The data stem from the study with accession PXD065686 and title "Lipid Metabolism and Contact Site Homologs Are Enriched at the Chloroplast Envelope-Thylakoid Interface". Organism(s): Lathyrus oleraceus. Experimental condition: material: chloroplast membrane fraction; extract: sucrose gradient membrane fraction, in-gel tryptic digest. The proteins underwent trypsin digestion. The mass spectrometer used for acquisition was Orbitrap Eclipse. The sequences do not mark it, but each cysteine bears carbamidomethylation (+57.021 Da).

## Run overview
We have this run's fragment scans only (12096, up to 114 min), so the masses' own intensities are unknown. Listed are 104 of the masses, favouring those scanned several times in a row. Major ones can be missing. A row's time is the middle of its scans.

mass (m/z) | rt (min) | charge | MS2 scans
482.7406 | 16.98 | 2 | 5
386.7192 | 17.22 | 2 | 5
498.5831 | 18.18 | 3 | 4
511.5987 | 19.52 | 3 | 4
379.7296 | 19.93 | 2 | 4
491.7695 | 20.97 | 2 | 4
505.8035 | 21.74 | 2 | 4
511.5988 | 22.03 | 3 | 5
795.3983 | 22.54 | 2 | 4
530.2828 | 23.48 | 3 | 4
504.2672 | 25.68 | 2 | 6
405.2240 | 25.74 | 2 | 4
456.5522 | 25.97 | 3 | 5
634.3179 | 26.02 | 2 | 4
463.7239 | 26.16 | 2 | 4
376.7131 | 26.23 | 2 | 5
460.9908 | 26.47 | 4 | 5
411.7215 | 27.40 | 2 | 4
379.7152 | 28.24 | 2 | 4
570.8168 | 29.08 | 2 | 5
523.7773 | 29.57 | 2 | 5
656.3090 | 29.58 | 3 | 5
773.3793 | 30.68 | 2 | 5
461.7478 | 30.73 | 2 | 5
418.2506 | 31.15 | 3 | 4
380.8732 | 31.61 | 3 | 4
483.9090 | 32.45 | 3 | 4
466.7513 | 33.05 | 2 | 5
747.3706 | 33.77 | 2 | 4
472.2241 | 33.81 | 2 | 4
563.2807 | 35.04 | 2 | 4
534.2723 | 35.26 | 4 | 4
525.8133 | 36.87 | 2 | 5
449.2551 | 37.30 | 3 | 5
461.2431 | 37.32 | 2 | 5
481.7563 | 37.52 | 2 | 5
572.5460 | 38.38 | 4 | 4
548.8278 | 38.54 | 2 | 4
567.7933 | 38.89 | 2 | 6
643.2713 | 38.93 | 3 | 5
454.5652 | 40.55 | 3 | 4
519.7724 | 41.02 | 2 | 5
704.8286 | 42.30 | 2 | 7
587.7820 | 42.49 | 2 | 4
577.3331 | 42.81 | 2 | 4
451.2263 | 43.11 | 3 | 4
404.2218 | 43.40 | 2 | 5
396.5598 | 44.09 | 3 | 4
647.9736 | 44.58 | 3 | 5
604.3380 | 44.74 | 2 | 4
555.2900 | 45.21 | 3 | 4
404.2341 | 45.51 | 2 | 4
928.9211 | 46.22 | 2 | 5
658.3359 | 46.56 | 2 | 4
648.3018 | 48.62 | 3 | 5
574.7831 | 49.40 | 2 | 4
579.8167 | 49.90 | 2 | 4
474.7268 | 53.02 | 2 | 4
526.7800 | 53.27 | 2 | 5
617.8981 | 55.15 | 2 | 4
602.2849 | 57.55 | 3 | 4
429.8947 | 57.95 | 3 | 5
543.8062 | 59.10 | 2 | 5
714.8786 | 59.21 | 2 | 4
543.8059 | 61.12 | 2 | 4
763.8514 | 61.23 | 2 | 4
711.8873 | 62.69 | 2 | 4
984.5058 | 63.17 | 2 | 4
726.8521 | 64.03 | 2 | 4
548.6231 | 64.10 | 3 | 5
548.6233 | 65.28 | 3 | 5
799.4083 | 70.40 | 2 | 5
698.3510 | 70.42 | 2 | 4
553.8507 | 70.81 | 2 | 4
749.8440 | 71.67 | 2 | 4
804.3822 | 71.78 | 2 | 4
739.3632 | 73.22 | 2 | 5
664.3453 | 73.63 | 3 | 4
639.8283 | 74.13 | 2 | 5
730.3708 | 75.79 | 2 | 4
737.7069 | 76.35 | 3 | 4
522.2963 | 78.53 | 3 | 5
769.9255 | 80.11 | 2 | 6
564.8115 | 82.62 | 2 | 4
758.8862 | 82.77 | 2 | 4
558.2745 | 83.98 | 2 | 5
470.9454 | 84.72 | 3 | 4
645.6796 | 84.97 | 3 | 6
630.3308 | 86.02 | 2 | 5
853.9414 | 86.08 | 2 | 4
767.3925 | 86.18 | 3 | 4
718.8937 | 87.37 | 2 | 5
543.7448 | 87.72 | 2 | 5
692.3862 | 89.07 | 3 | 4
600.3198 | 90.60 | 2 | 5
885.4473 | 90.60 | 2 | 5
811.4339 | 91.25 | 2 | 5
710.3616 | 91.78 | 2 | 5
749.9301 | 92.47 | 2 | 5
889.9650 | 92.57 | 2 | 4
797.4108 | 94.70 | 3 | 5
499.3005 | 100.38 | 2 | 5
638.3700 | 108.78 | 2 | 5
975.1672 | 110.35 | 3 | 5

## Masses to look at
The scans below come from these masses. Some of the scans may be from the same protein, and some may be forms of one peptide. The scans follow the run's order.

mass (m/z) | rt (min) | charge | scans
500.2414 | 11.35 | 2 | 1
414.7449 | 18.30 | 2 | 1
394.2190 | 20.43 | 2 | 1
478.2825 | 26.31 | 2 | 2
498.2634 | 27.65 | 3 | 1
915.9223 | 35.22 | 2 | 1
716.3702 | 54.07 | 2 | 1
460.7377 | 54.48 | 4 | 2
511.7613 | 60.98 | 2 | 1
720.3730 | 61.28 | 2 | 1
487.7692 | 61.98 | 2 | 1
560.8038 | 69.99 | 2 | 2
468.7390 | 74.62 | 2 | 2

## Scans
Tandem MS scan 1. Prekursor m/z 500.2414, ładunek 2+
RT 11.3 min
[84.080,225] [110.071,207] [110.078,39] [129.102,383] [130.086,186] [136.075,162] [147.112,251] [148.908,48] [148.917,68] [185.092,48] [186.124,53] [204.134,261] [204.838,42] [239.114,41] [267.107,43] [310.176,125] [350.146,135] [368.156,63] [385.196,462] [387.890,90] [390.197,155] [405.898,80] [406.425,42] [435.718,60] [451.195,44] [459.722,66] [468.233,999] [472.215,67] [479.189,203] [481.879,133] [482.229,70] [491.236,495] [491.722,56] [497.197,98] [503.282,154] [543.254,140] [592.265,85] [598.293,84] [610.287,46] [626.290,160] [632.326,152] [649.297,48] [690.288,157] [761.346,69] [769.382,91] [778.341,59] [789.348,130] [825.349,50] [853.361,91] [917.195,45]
Best hit: ETHEIGEGK, 0.99
Source protein: Sedoheptulose-1,7-bisphosphatase, chloroplastic (KIW84_053711, A0A9D4WVP7)
What each peak is: 84.080 (K-NH3 immonium), 110.071 (H immonium), 129.102 (y1-H2O), 130.086 (y1-NH3), 147.112 (y1), 186.124 (y2-H2O), 204.134 (y2), 239.114 (internal TH), 267.107 (internal HE), 350.146 (b3-H2O), 368.156 (b3), 385.196 (y7++), 390.197 (y4), 435.718 (y8++), 479.189 (b4-H2O), 491.236 (parent-H2O++), 491.722 (parent-NH3++), 497.197 (b4), 503.282 (y5), 592.265 (b5-H2O), 610.287 (b5), 632.326 (y6), 649.297 (b6-H2O), 769.382 (y7), 778.341 (b7-H2O), 853.361 (b8)

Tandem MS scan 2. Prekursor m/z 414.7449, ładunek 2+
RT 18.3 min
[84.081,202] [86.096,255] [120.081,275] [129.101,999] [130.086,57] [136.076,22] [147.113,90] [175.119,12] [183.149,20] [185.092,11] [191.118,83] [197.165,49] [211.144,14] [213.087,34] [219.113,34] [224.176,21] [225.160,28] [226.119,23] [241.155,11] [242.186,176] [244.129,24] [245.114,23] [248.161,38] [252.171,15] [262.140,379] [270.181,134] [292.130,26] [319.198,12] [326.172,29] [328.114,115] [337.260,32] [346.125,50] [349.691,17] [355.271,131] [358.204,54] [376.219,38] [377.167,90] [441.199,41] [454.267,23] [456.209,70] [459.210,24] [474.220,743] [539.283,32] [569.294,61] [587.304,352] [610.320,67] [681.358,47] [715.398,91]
Best hit: IKIPDDK, 0.99
Source protein: Geranylgeranyl diphosphate reductase, chloroplastic (KIW84_041657, A0A9D4XD85)
What each peak is: 84.081 (K-NH3 immonium), 86.096 (L/I immonium), 129.101 (y1-H2O), 130.086 (y1-NH3), 147.113 (y1), 183.149 (internal IP-CO), 185.092 (internal PD-CO), 211.144 (internal IP), 213.087 (internal PD), 224.176 (b2-H2O), 225.160 (b2-NH3), 242.186 (b2), 244.129 (y2-H2O), 245.114 (y2-NH3), 262.140 (y2), 326.172 (internal IPD), 328.114 (internal PDD), 337.260 (b3-H2O), 349.691 (y6-NH3++), 355.271 (b3), 358.204 (y6++), 377.167 (y3), 441.199 (internal IPDD), 454.267 (internal KIPD), 456.209 (y4-H2O), 474.220 (y4), 569.294 (y5-H2O), 587.304 (y5), 715.398 (y6)
Probable co-eluting peptide: FAAYGATK, charge 2, m/z 414.72; its peaks: 219.113 (b2), 248.161 (y2), 319.198 (y3), 376.219 (y4), 539.283 (y5), 610.320 (y6), 681.358 (y7)

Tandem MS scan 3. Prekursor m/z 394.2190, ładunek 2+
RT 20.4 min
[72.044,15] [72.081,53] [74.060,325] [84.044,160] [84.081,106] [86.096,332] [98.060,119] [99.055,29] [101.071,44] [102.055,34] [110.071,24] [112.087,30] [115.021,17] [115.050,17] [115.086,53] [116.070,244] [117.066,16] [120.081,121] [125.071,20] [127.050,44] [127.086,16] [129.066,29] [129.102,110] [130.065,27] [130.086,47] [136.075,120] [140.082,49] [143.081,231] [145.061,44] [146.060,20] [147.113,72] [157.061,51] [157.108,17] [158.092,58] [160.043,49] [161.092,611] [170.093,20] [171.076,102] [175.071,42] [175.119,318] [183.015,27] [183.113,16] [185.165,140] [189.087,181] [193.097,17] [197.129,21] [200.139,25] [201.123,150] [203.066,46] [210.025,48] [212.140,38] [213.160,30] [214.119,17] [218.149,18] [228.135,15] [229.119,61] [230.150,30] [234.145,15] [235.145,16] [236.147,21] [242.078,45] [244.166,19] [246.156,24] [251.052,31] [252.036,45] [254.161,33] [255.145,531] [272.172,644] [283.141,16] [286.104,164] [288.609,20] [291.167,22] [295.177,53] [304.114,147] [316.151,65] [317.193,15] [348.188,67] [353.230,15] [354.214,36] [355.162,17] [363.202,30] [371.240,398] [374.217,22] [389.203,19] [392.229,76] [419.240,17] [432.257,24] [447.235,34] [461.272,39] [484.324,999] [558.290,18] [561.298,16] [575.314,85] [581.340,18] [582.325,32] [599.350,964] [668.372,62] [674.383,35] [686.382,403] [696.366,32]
Best hit: TSDLVPR, 0.99
Source protein: 4a-hydroxytetrahydrobiopterin dehydratase (KIW84_061359, A0A9D4W4U8)
What each peak is: 72.081 (V immonium), 74.060 (a1), 86.096 (L/I immonium), 112.087 (R-NH3 immonium), 157.108 (y1-H2O), 158.092 (y1-NH3), 161.092 (a2), 171.076 (b2-H2O), 175.071 (internal SD-CO), 175.119 (y1), 185.165 (internal LV-CO), 189.087 (b2), 197.129 (internal VP), 201.123 (internal DL-CO), 203.066 (internal SD), 213.160 (internal LV), 229.119 (internal DL), 254.161 (y2-H2O), 255.145 (y2-NH3), 272.172 (y2), 286.104 (b3-H2O), 304.114 (b3), 316.151 (internal SDL), 353.230 (y3-H2O), 354.214 (y3-NH3), 371.240 (y3), 484.324 (y4), 581.340 (y5-H2O), 582.325 (y5-NH3), 599.350 (y5), 668.372 (y6-H2O), 686.382 (y6)

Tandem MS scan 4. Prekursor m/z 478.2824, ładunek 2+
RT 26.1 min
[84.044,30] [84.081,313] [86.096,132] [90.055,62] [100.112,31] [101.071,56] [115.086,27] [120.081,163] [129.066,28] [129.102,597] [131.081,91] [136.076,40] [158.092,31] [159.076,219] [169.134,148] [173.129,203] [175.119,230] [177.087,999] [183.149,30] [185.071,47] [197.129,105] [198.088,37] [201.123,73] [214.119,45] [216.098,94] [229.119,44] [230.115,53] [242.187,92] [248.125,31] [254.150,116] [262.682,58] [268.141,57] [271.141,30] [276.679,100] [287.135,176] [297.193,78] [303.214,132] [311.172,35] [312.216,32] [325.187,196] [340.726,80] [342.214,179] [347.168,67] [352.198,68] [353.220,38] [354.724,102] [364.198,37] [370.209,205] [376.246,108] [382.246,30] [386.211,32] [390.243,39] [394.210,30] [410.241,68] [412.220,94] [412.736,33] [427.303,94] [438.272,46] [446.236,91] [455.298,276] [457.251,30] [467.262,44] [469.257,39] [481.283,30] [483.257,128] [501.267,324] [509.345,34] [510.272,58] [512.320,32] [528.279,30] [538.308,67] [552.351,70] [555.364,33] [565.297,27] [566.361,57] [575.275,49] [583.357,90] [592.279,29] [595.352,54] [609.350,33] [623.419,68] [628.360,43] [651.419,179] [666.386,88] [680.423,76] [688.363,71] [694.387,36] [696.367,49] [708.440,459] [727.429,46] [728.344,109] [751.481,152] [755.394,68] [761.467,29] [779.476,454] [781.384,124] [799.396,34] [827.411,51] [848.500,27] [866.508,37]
Best hit: LKGGVPVGASA, 0.99
Source protein: Sedoheptulose-1,7-bisphosphatase, chloroplastic (KIW84_053711, A0A9D4WVP7)
What each peak is: 84.081 (K-NH3 immonium), 86.096 (L/I immonium), 90.055 (y1), 101.071 (internal GA-CO), 129.066 (internal GA), 159.076 (y2-H2O), 169.134 (internal VP-CO), 177.087 (y2), 197.129 (internal VP), 198.088 (internal GAS-H2O), 214.119 (internal GGV), 216.098 (internal GAS), 230.115 (y3-H2O), 242.187 (b2), 248.125 (y3), 254.150 (internal GVP), 276.679 (b6++), 287.135 (y4-H2O), 311.172 (internal GGVP), 325.187 (internal PVGA), 342.214 (internal KGGV), 353.220 (internal GVPV), 354.724 (b8++), 390.243 (b9++), 412.220 (internal PVGAS), 412.736 (y10-H2O++), 427.303 (a5), 438.272 (b5-NH3), 455.298 (b5), 483.257 (y6-H2O), 501.267 (y6), 552.351 (b6), 651.419 (b7), 696.367 (y9-H2O), 708.440 (b8), 751.481 (a9), 761.467 (b9-H2O), 779.476 (b9), 848.500 (b10-H2O), 866.508 (b10)

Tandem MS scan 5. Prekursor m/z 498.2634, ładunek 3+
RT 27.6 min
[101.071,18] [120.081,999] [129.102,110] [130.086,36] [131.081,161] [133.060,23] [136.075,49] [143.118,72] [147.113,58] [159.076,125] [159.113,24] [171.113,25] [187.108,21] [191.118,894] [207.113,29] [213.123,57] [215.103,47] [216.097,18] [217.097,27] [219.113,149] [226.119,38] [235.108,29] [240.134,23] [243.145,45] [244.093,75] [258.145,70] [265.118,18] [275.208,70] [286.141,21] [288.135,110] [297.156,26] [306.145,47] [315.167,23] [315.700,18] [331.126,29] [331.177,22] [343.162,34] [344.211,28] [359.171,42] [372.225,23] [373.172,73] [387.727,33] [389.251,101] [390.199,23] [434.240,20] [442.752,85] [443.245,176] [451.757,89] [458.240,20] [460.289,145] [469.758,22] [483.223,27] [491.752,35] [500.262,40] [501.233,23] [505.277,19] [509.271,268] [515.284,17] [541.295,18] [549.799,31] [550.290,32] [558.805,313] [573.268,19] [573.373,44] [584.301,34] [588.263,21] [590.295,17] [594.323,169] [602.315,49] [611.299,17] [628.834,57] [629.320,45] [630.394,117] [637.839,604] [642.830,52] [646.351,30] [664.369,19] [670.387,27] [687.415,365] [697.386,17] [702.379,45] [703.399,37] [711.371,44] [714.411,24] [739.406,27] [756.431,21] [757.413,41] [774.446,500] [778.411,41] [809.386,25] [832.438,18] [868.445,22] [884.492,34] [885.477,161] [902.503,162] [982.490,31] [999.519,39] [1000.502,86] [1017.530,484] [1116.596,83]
Best hit: AFSAVDQSGGLANKK, 0.99
Source protein: Rhodanese domain-containing protein (KIW84_052980, A0A9D4WRC5)
What each peak is: 101.071 (Q immonium), 120.081 (F immonium), 129.102 (y1-H2O), 130.086 (y1-NH3), 131.081 (internal SA-CO), 143.118 (internal AV-CO), 147.113 (y1), 159.076 (internal SA), 171.113 (internal AV), 187.108 (internal VD-CO), 191.118 (a2), 207.113 (internal FS-CO), 215.103 (internal VD), 216.097 (internal QS), 217.097 (internal FS-H2O), 219.113 (b2), 235.108 (internal FS), 240.134 (internal SAV-H2O), 243.145 (internal NK), 244.093 (internal DQ), 258.145 (internal SAV), 275.208 (y2), 286.141 (internal AVD), 288.135 (b3-H2O), 306.145 (b3), 315.700 (y6++), 331.126 (internal DQS), 343.162 (internal VDQ), 344.211 (y7++), 359.171 (b4-H2O), 372.225 (y3-NH3), 373.172 (internal SAVD), 387.727 (y8++), 389.251 (y3), 442.752 (y9-H2O++), 443.245 (y9-NH3++), 451.757 (y9++), 458.240 (b5-H2O), 460.289 (y4), 500.262 (y10-H2O++), 509.271 (y10++), 549.799 (y11-H2O++), 550.290 (y11-NH3++), 558.805 (y11++), 573.268 (b6-H2O), 573.373 (y5), 594.323 (y12++), 628.834 (y13-H2O++), 629.320 (y13-NH3++), 630.394 (y6), 637.839 (y13++), 670.387 (y7-NH3), 687.415 (y7), 711.371 (y14++), 756.431 (y8-H2O), 774.446 (y8), 884.492 (y9-H2O), 885.477 (y9-NH3), 902.503 (y9), 999.519 (y10-H2O), 1000.502 (y10-NH3), 1017.530 (y10), 1116.596 (y11)
Probable co-eluting peptide: KGESLSINEIM[Oxidation]KK, charge 3, m/z 498.27; its peaks: 315.167 (b3), 515.284 (b5), 602.315 (b6), 664.369 (y5), 778.411 (y6)

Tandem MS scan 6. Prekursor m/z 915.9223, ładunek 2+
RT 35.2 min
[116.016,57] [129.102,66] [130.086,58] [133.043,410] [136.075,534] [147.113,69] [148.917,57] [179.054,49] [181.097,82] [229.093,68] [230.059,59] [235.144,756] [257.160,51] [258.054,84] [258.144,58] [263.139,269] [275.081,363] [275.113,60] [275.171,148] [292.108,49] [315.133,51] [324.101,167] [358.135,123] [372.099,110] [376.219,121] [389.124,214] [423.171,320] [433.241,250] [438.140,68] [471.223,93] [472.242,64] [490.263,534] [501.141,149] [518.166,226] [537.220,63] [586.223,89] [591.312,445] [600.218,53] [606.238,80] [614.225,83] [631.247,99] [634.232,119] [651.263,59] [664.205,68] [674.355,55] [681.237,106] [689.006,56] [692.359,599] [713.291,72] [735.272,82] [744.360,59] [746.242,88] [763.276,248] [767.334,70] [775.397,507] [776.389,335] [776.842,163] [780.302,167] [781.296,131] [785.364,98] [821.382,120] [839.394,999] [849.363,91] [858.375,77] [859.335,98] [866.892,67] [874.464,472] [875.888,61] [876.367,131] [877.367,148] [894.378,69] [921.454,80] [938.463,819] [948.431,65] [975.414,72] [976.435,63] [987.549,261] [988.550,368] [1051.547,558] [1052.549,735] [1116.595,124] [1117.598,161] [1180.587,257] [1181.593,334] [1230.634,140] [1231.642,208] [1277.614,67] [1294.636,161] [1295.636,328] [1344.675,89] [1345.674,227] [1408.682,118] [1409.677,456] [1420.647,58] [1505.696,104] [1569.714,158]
Best hit: VYCNNELVM[Oxidation]TTGGTQK, 0.99
Source protein: 50S ribosomal protein L31 (KIW84_060175, A0A9D4W1K7)
What each peak is: 129.102 (y1-H2O), 130.086 (y1-NH3), 133.043 (C(cam) immonium), 136.075 (Y immonium), 147.113 (y1), 229.093 (internal NN), 235.144 (a2), 257.160 (y2-H2O), 258.144 (y2-NH3), 263.139 (b2), 275.081 (internal CN), 275.171 (y2), 324.101 (internal YC), 358.135 (internal NNE), 376.219 (y3), 389.124 (internal CNN), 423.171 (b3), 433.241 (y4), 471.223 (internal NNEL), 490.263 (y5), 518.166 (internal CNNE), 591.312 (y6), 634.232 (b5-NH3), 651.263 (b5), 674.355 (y7-H2O), 692.359 (y7), 763.276 (b6-NH3), 775.397 (y8-CH4SO), 780.302 (b6), 821.382 (y8-H2O), 839.394 (y8), 874.464 (y9-CH4SO), 938.463 (y9), 987.549 (y10-CH4SO), 1051.547 (y10), 1052.549 (y10 13C), 1116.595 (y11-CH4SO), 1117.598 (y11-CH4SO 13C), 1180.587 (y11), 1181.593 (y11 13C), 1230.634 (y12-CH4SO), 1231.642 (y12-CH4SO 13C), 1277.614 (y12-NH3), 1294.636 (y12), 1344.675 (y13-CH4SO), 1408.682 (y13)

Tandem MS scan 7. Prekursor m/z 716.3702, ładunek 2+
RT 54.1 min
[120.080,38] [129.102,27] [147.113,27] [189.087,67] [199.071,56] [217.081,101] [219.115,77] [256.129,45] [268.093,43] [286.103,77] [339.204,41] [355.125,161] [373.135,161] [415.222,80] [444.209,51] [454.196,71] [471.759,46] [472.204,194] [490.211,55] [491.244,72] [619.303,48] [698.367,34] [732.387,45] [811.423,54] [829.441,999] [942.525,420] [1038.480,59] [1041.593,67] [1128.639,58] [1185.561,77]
Best hit: DTSSVLPLQDQTK, 0.99
Source protein: Tryptophan synthase (KIW84_055048, A0A9D5AKV4)
What each peak is: 129.102 (y1-H2O), 147.113 (y1), 189.087 (a2), 199.071 (b2-H2O), 217.081 (b2), 286.103 (b3-H2O), 339.204 (internal PLQ), 373.135 (b4-H2O), 415.222 (y7++), 471.759 (y8++), 472.204 (b5-H2O), 490.211 (b5), 491.244 (y4), 619.303 (y5), 732.387 (y6), 811.423 (y7-H2O), 829.441 (y7), 942.525 (y8), 1041.593 (y9)

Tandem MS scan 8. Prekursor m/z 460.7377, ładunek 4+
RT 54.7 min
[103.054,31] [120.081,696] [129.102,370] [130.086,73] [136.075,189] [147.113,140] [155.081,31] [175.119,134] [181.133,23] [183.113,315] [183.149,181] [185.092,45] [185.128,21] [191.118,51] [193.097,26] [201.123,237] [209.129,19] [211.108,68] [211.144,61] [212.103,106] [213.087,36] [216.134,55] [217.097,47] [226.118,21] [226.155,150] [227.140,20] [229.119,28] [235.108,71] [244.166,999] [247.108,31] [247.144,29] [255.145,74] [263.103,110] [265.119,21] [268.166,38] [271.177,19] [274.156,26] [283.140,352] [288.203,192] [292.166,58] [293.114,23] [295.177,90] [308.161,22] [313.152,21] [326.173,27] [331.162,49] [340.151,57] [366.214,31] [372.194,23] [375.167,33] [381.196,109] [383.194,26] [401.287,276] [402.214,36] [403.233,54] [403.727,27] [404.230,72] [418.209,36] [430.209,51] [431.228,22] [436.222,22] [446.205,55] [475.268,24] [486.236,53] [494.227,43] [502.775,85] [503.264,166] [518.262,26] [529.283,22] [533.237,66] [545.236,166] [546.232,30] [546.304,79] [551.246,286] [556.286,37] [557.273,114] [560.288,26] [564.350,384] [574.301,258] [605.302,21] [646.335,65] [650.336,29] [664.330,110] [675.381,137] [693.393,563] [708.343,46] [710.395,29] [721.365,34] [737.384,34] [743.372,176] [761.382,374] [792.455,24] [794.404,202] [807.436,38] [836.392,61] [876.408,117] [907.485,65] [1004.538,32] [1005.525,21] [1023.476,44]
Best hit: KYPGGAFDPLGYSKDPK, 0.99
Source protein: Chlorophyll a-b binding protein, chloroplastic (KIW84_012438, A0A9D5GWC2)
What each peak is: 120.081 (F immonium), 129.102 (y1-H2O), 130.086 (y1-NH3), 136.075 (Y immonium), 147.113 (y1), 212.103 (internal PGG), 226.155 (y2-H2O), 227.140 (y2-NH3), 244.166 (y2), 268.166 (internal PLG), 274.156 (b2-H2O), 283.140 (internal PGGA), 292.166 (b2), 313.152 (internal SKD-H2O), 326.173 (internal DPL), 331.162 (internal SKD), 372.194 (b3-NH3), 375.167 (internal YPGG), 383.194 (internal DPLG), 430.209 (internal PGGAF), 431.228 (internal PLGY), 436.222 (internal GYSK), 475.268 (a5), 486.236 (b5-NH3), 494.227 (internal YSKD), 502.775 (y9++), 503.264 (b5), 518.262 (internal PLGYS), 545.236 (internal PGGAFD), 546.304 (a6), 556.286 (b6-H2O), 557.273 (b6-NH3), 560.288 (y10++), 574.301 (b6), 721.365 (b7), 737.384 (y6), 794.404 (y7), 836.392 (b8), 907.485 (y8), 1004.538 (y9)

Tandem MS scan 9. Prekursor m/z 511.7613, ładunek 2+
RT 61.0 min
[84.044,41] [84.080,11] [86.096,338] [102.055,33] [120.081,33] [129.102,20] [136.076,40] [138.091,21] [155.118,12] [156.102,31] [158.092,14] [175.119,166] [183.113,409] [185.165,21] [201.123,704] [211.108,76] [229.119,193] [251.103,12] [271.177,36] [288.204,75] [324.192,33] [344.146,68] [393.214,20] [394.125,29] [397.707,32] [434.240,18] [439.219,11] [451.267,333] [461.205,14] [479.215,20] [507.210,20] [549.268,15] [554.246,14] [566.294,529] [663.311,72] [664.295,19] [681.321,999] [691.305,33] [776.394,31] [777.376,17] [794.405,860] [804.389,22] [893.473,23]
Best hit: EVLDDYLR, 0.99
Source protein: Geranylgeranyl diphosphate reductase, chloroplastic (KIW84_041657, A0A9D4XD85)
What each peak is: 84.044 (E-H2O immonium), 86.096 (L/I immonium), 102.055 (a1), 136.076 (Y immonium), 158.092 (y1-NH3), 175.119 (y1), 201.123 (a2), 211.108 (b2-H2O), 229.119 (b2), 271.177 (y2-NH3), 288.204 (y2), 324.192 (b3-H2O), 344.146 (internal LDD), 394.125 (internal DDY), 397.707 (y6++), 434.240 (y3-NH3), 439.219 (b4-H2O), 451.267 (y3), 507.210 (internal LDDY), 549.268 (y4-NH3), 554.246 (b5-H2O), 566.294 (y4), 663.311 (y5-H2O), 664.295 (y5-NH3), 681.321 (y5), 776.394 (y6-H2O), 777.376 (y6-NH3), 794.405 (y6), 893.473 (y7)

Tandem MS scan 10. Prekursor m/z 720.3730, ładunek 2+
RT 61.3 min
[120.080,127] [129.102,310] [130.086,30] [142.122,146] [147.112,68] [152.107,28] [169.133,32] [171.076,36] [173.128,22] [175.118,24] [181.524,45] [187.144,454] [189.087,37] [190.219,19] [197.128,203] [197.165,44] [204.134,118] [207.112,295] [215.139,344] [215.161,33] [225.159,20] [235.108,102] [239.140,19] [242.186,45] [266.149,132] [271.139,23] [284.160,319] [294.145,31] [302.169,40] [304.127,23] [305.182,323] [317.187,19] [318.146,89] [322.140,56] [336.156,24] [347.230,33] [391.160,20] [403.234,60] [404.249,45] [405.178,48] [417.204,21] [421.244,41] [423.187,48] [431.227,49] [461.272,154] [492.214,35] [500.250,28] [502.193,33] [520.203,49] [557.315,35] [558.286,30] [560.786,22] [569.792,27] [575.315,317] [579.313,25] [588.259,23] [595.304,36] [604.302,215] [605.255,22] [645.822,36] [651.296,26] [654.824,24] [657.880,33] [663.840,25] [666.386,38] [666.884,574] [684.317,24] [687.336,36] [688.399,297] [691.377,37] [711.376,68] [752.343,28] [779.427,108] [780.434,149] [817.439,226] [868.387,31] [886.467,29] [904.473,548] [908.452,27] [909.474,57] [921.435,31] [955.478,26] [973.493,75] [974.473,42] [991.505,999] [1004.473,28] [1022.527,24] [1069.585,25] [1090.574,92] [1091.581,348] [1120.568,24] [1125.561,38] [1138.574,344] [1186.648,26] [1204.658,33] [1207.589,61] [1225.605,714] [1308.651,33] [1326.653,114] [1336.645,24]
Best hit: ITSFSSEINGVTGK, 0.99
Source protein: Rhodanese domain-containing protein (KIW84_052980, A0A9D4WRC5)
What each peak is: 120.080 (F immonium), 129.102 (y1-H2O), 130.086 (y1-NH3), 147.112 (y1), 171.076 (internal TS-H2O), 187.144 (a2), 189.087 (internal TS), 197.128 (b2-H2O), 204.134 (y2), 207.112 (internal SF-CO), 215.139 (b2), 235.108 (internal SF), 271.139 (internal NGV), 284.160 (b3-H2O), 302.169 (b3), 304.127 (internal SFS-H2O), 305.182 (y3), 318.146 (internal TSF-H2O), 322.140 (internal SFS), 336.156 (internal TSF), 404.249 (y4), 423.187 (internal TSFS), 431.227 (b4-H2O), 461.272 (y5), 558.286 (y6-NH3), 560.786 (y11-H2O++), 569.792 (y11++), 575.315 (y6), 604.302 (y12-H2O++), 654.824 (y13-H2O++), 688.399 (y7), 752.343 (b7), 817.439 (y8), 886.467 (y9-H2O), 904.473 (y9), 973.493 (y10-H2O), 974.473 (y10-NH3), 991.505 (y10), 1120.568 (y11-H2O), 1138.574 (y11), 1207.589 (y12-H2O), 1225.605 (y12), 1308.651 (y13-H2O), 1326.653 (y13)

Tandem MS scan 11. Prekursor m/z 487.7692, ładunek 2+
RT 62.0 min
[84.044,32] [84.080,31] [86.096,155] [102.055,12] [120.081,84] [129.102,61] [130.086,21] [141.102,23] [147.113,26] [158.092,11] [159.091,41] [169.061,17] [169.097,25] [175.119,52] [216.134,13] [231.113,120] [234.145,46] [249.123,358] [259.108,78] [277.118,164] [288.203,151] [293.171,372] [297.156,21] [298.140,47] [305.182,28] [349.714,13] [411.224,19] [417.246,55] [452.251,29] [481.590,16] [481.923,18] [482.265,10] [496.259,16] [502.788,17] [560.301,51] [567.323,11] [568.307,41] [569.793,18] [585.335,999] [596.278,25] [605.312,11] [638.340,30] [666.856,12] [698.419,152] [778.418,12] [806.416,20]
Best hit: EFLPAEIR, 0.99
Source protein: Rhodanese domain-containing protein (KIW84_052980, A0A9D4WRC5)
What each peak is: 84.044 (E-H2O immonium), 86.096 (L/I immonium), 102.055 (a1), 120.081 (F immonium), 141.102 (internal PA-CO), 158.092 (y1-NH3), 169.097 (internal PA), 175.119 (y1), 249.123 (a2), 259.108 (b2-H2O), 277.118 (b2), 288.203 (y2), 293.171 (y5++), 298.140 (internal PAE), 349.714 (y6++), 411.224 (internal LPAE), 417.246 (y3), 567.323 (y5-H2O), 568.307 (y5-NH3), 585.335 (y5), 698.419 (y6)

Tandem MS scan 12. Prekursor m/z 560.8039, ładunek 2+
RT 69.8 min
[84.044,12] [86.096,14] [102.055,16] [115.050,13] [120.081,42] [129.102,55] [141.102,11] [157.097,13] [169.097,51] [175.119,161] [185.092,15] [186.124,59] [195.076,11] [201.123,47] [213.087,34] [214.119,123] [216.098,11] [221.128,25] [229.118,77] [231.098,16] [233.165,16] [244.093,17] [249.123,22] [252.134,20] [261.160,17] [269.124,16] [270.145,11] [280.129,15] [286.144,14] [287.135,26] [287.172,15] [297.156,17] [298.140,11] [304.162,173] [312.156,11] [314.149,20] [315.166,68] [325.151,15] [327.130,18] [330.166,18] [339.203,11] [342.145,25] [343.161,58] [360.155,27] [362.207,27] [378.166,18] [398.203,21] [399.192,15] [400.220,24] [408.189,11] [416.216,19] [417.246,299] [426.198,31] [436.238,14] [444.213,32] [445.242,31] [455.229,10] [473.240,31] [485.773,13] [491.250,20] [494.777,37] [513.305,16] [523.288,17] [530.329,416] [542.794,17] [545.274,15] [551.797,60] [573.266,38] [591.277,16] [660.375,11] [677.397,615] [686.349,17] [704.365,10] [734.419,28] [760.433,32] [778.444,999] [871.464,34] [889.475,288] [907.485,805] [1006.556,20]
Best hit: GGVETFLIER, 0.99
Source protein: Geranylgeranyl diphosphate reductase, chloroplastic (KIW84_041657, A0A9D4XD85)
What each peak is: 84.044 (E-H2O immonium), 86.096 (L/I immonium), 102.055 (E immonium), 115.050 (b2), 120.081 (F immonium), 129.102 (internal GV-CO), 157.097 (internal GV), 175.119 (y1), 186.124 (a3), 201.123 (internal VE-CO), 213.087 (internal ET-H2O), 214.119 (b3), 221.128 (internal TF-CO), 229.118 (internal VE), 231.098 (internal ET), 233.165 (internal FL-CO), 249.123 (internal TF), 261.160 (internal FL), 287.135 (y2-NH3), 304.162 (y2), 312.156 (internal VET-H2O), 315.166 (a4), 325.151 (b4-H2O), 330.166 (internal VET), 339.203 (y5++), 343.161 (b4), 360.155 (internal ETF-H2O), 362.207 (internal TFL), 378.166 (internal ETF), 400.220 (y3-NH3), 416.216 (a5), 417.246 (y3), 426.198 (b5-H2O), 444.213 (b5), 445.242 (y7-H2O++), 491.250 (internal ETFL), 494.777 (y8-H2O++), 513.305 (y4-NH3), 523.288 (y9-H2O++), 530.329 (y4), 551.797 (parent-H2O++), 573.266 (b6-H2O), 591.277 (b6), 660.375 (y5-NH3), 677.397 (y5), 686.349 (b7-H2O), 704.365 (b7), 760.433 (y6-H2O), 778.444 (y6), 889.475 (y7-H2O), 907.485 (y7), 1006.556 (y8)

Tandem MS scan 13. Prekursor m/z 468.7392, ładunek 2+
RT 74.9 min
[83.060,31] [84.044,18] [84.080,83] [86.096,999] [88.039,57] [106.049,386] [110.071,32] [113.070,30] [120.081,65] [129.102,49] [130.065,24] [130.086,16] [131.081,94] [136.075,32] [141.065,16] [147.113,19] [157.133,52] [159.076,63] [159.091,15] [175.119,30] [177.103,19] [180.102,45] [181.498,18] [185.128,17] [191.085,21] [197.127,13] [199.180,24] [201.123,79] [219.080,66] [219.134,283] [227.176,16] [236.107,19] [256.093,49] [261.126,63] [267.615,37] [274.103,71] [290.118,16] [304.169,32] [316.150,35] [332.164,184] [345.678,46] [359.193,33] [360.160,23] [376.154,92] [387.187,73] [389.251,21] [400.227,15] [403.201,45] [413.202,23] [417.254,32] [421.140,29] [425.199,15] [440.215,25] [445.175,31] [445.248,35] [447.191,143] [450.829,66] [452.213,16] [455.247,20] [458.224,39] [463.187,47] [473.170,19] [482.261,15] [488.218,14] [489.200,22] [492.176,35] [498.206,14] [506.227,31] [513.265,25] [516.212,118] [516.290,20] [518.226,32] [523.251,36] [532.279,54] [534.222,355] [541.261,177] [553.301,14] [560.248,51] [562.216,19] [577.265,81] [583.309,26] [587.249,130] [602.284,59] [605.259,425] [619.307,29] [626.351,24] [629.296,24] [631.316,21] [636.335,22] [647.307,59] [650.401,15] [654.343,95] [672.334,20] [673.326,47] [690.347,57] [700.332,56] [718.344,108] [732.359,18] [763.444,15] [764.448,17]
Best hit: ASDLM[Oxidation]AILS, 0.99
Source protein: 20 kDa chaperonin, chloroplastic (KIW84_040675, A0A9D4X7V9)
What each peak is: 86.096 (L/I immonium), 88.039 (y1-H2O), 106.049 (y1), 131.081 (a2), 141.065 (b2-H2O), 157.133 (internal AI-CO), 159.076 (b2), 185.128 (internal AI), 191.085 (internal M[Oxidation]A-CO), 199.180 (internal IL-CO), 201.123 (y2-H2O), 219.080 (internal M[Oxidation]A), 219.134 (y2), 227.176 (internal IL), 256.093 (b3-H2O), 261.126 (internal LM[Oxidation]), 274.103 (b3), 316.150 (internal SDL), 332.164 (internal LM[Oxidation]A), 359.193 (a4), 376.154 (internal DLM[Oxidation]), 387.187 (b4), 445.248 (internal LM[Oxidation]AI), 447.191 (internal DLM[Oxidation]A), 463.187 (internal SDLM[Oxidation]), 506.227 (a5), 516.212 (b5-H2O), 532.279 (y5-H2O), 534.222 (b5), 541.261 (b6-CH4SO), 577.265 (a6), 587.249 (b6-H2O), 605.259 (b6), 654.343 (b7-CH4SO), 690.347 (a7), 700.332 (b7-H2O), 718.344 (b7)

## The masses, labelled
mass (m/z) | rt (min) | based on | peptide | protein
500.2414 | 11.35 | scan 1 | ETHEIGEGK | Sedoheptulose-1,7-bisphosphatase, chloroplastic (A0A9D4WVP7)
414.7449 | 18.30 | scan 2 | IKIPDDK | Geranylgeranyl diphosphate reductase, chloroplastic (A0A9D4XD85)
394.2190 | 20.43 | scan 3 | TSDLVPR | 4a-hydroxytetrahydrobiopterin dehydratase (A0A9D4W4U8)
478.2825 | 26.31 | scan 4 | LKGGVPVGASA | Sedoheptulose-1,7-bisphosphatase, chloroplastic (A0A9D4WVP7)
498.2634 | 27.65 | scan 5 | AFSAVDQSGGLANKK | Rhodanese domain-containing protein (A0A9D4WRC5)
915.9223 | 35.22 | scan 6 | VYCNNELVM[Oxidation]TTGGTQK | 50S ribosomal protein L31 (A0A9D4W1K7)
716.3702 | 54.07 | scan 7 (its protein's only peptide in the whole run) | DTSSVLPLQDQTK | Tryptophan synthase (A0A9D5AKV4) (rests on one peptide)
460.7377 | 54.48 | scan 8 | KYPGGAFDPLGYSKDPK | Chlorophyll a-b binding protein, chloroplastic (A0A9D5GWC2)
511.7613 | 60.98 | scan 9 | EVLDDYLR | Geranylgeranyl diphosphate reductase, chloroplastic (A0A9D4XD85)
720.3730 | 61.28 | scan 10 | ITSFSSEINGVTGK | Rhodanese domain-containing protein (A0A9D4WRC5)
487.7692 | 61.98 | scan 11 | EFLPAEIR | Rhodanese domain-containing protein (A0A9D4WRC5)
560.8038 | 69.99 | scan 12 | GGVETFLIER | Geranylgeranyl diphosphate reductase, chloroplastic (A0A9D4XD85)
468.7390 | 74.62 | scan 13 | ASDLM[Oxidation]AILS | 20 kDa chaperonin, chloroplastic (A0A9D4X7V9)

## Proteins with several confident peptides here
- Scans 1 and 4: 2 peptides of Sedoheptulose-1,7-bisphosphatase, chloroplastic (KIW84_053711, A0A9D4WVP7). These scans cover residues 244-252 and 377-387 of its 387 residues.
- Scans 2, 9 and 12: 3 peptides of Geranylgeranyl diphosphate reductase, chloroplastic (KIW84_041657, A0A9D4XD85). These scans cover residues 72-81, 143-150 and 232-238 of its 462 residues.
- Scans 5, 10 and 11: 3 peptides of Rhodanese domain-containing protein (KIW84_052980, A0A9D4WRC5). These scans cover residues 195-223 and 259-266 of its 618 residues.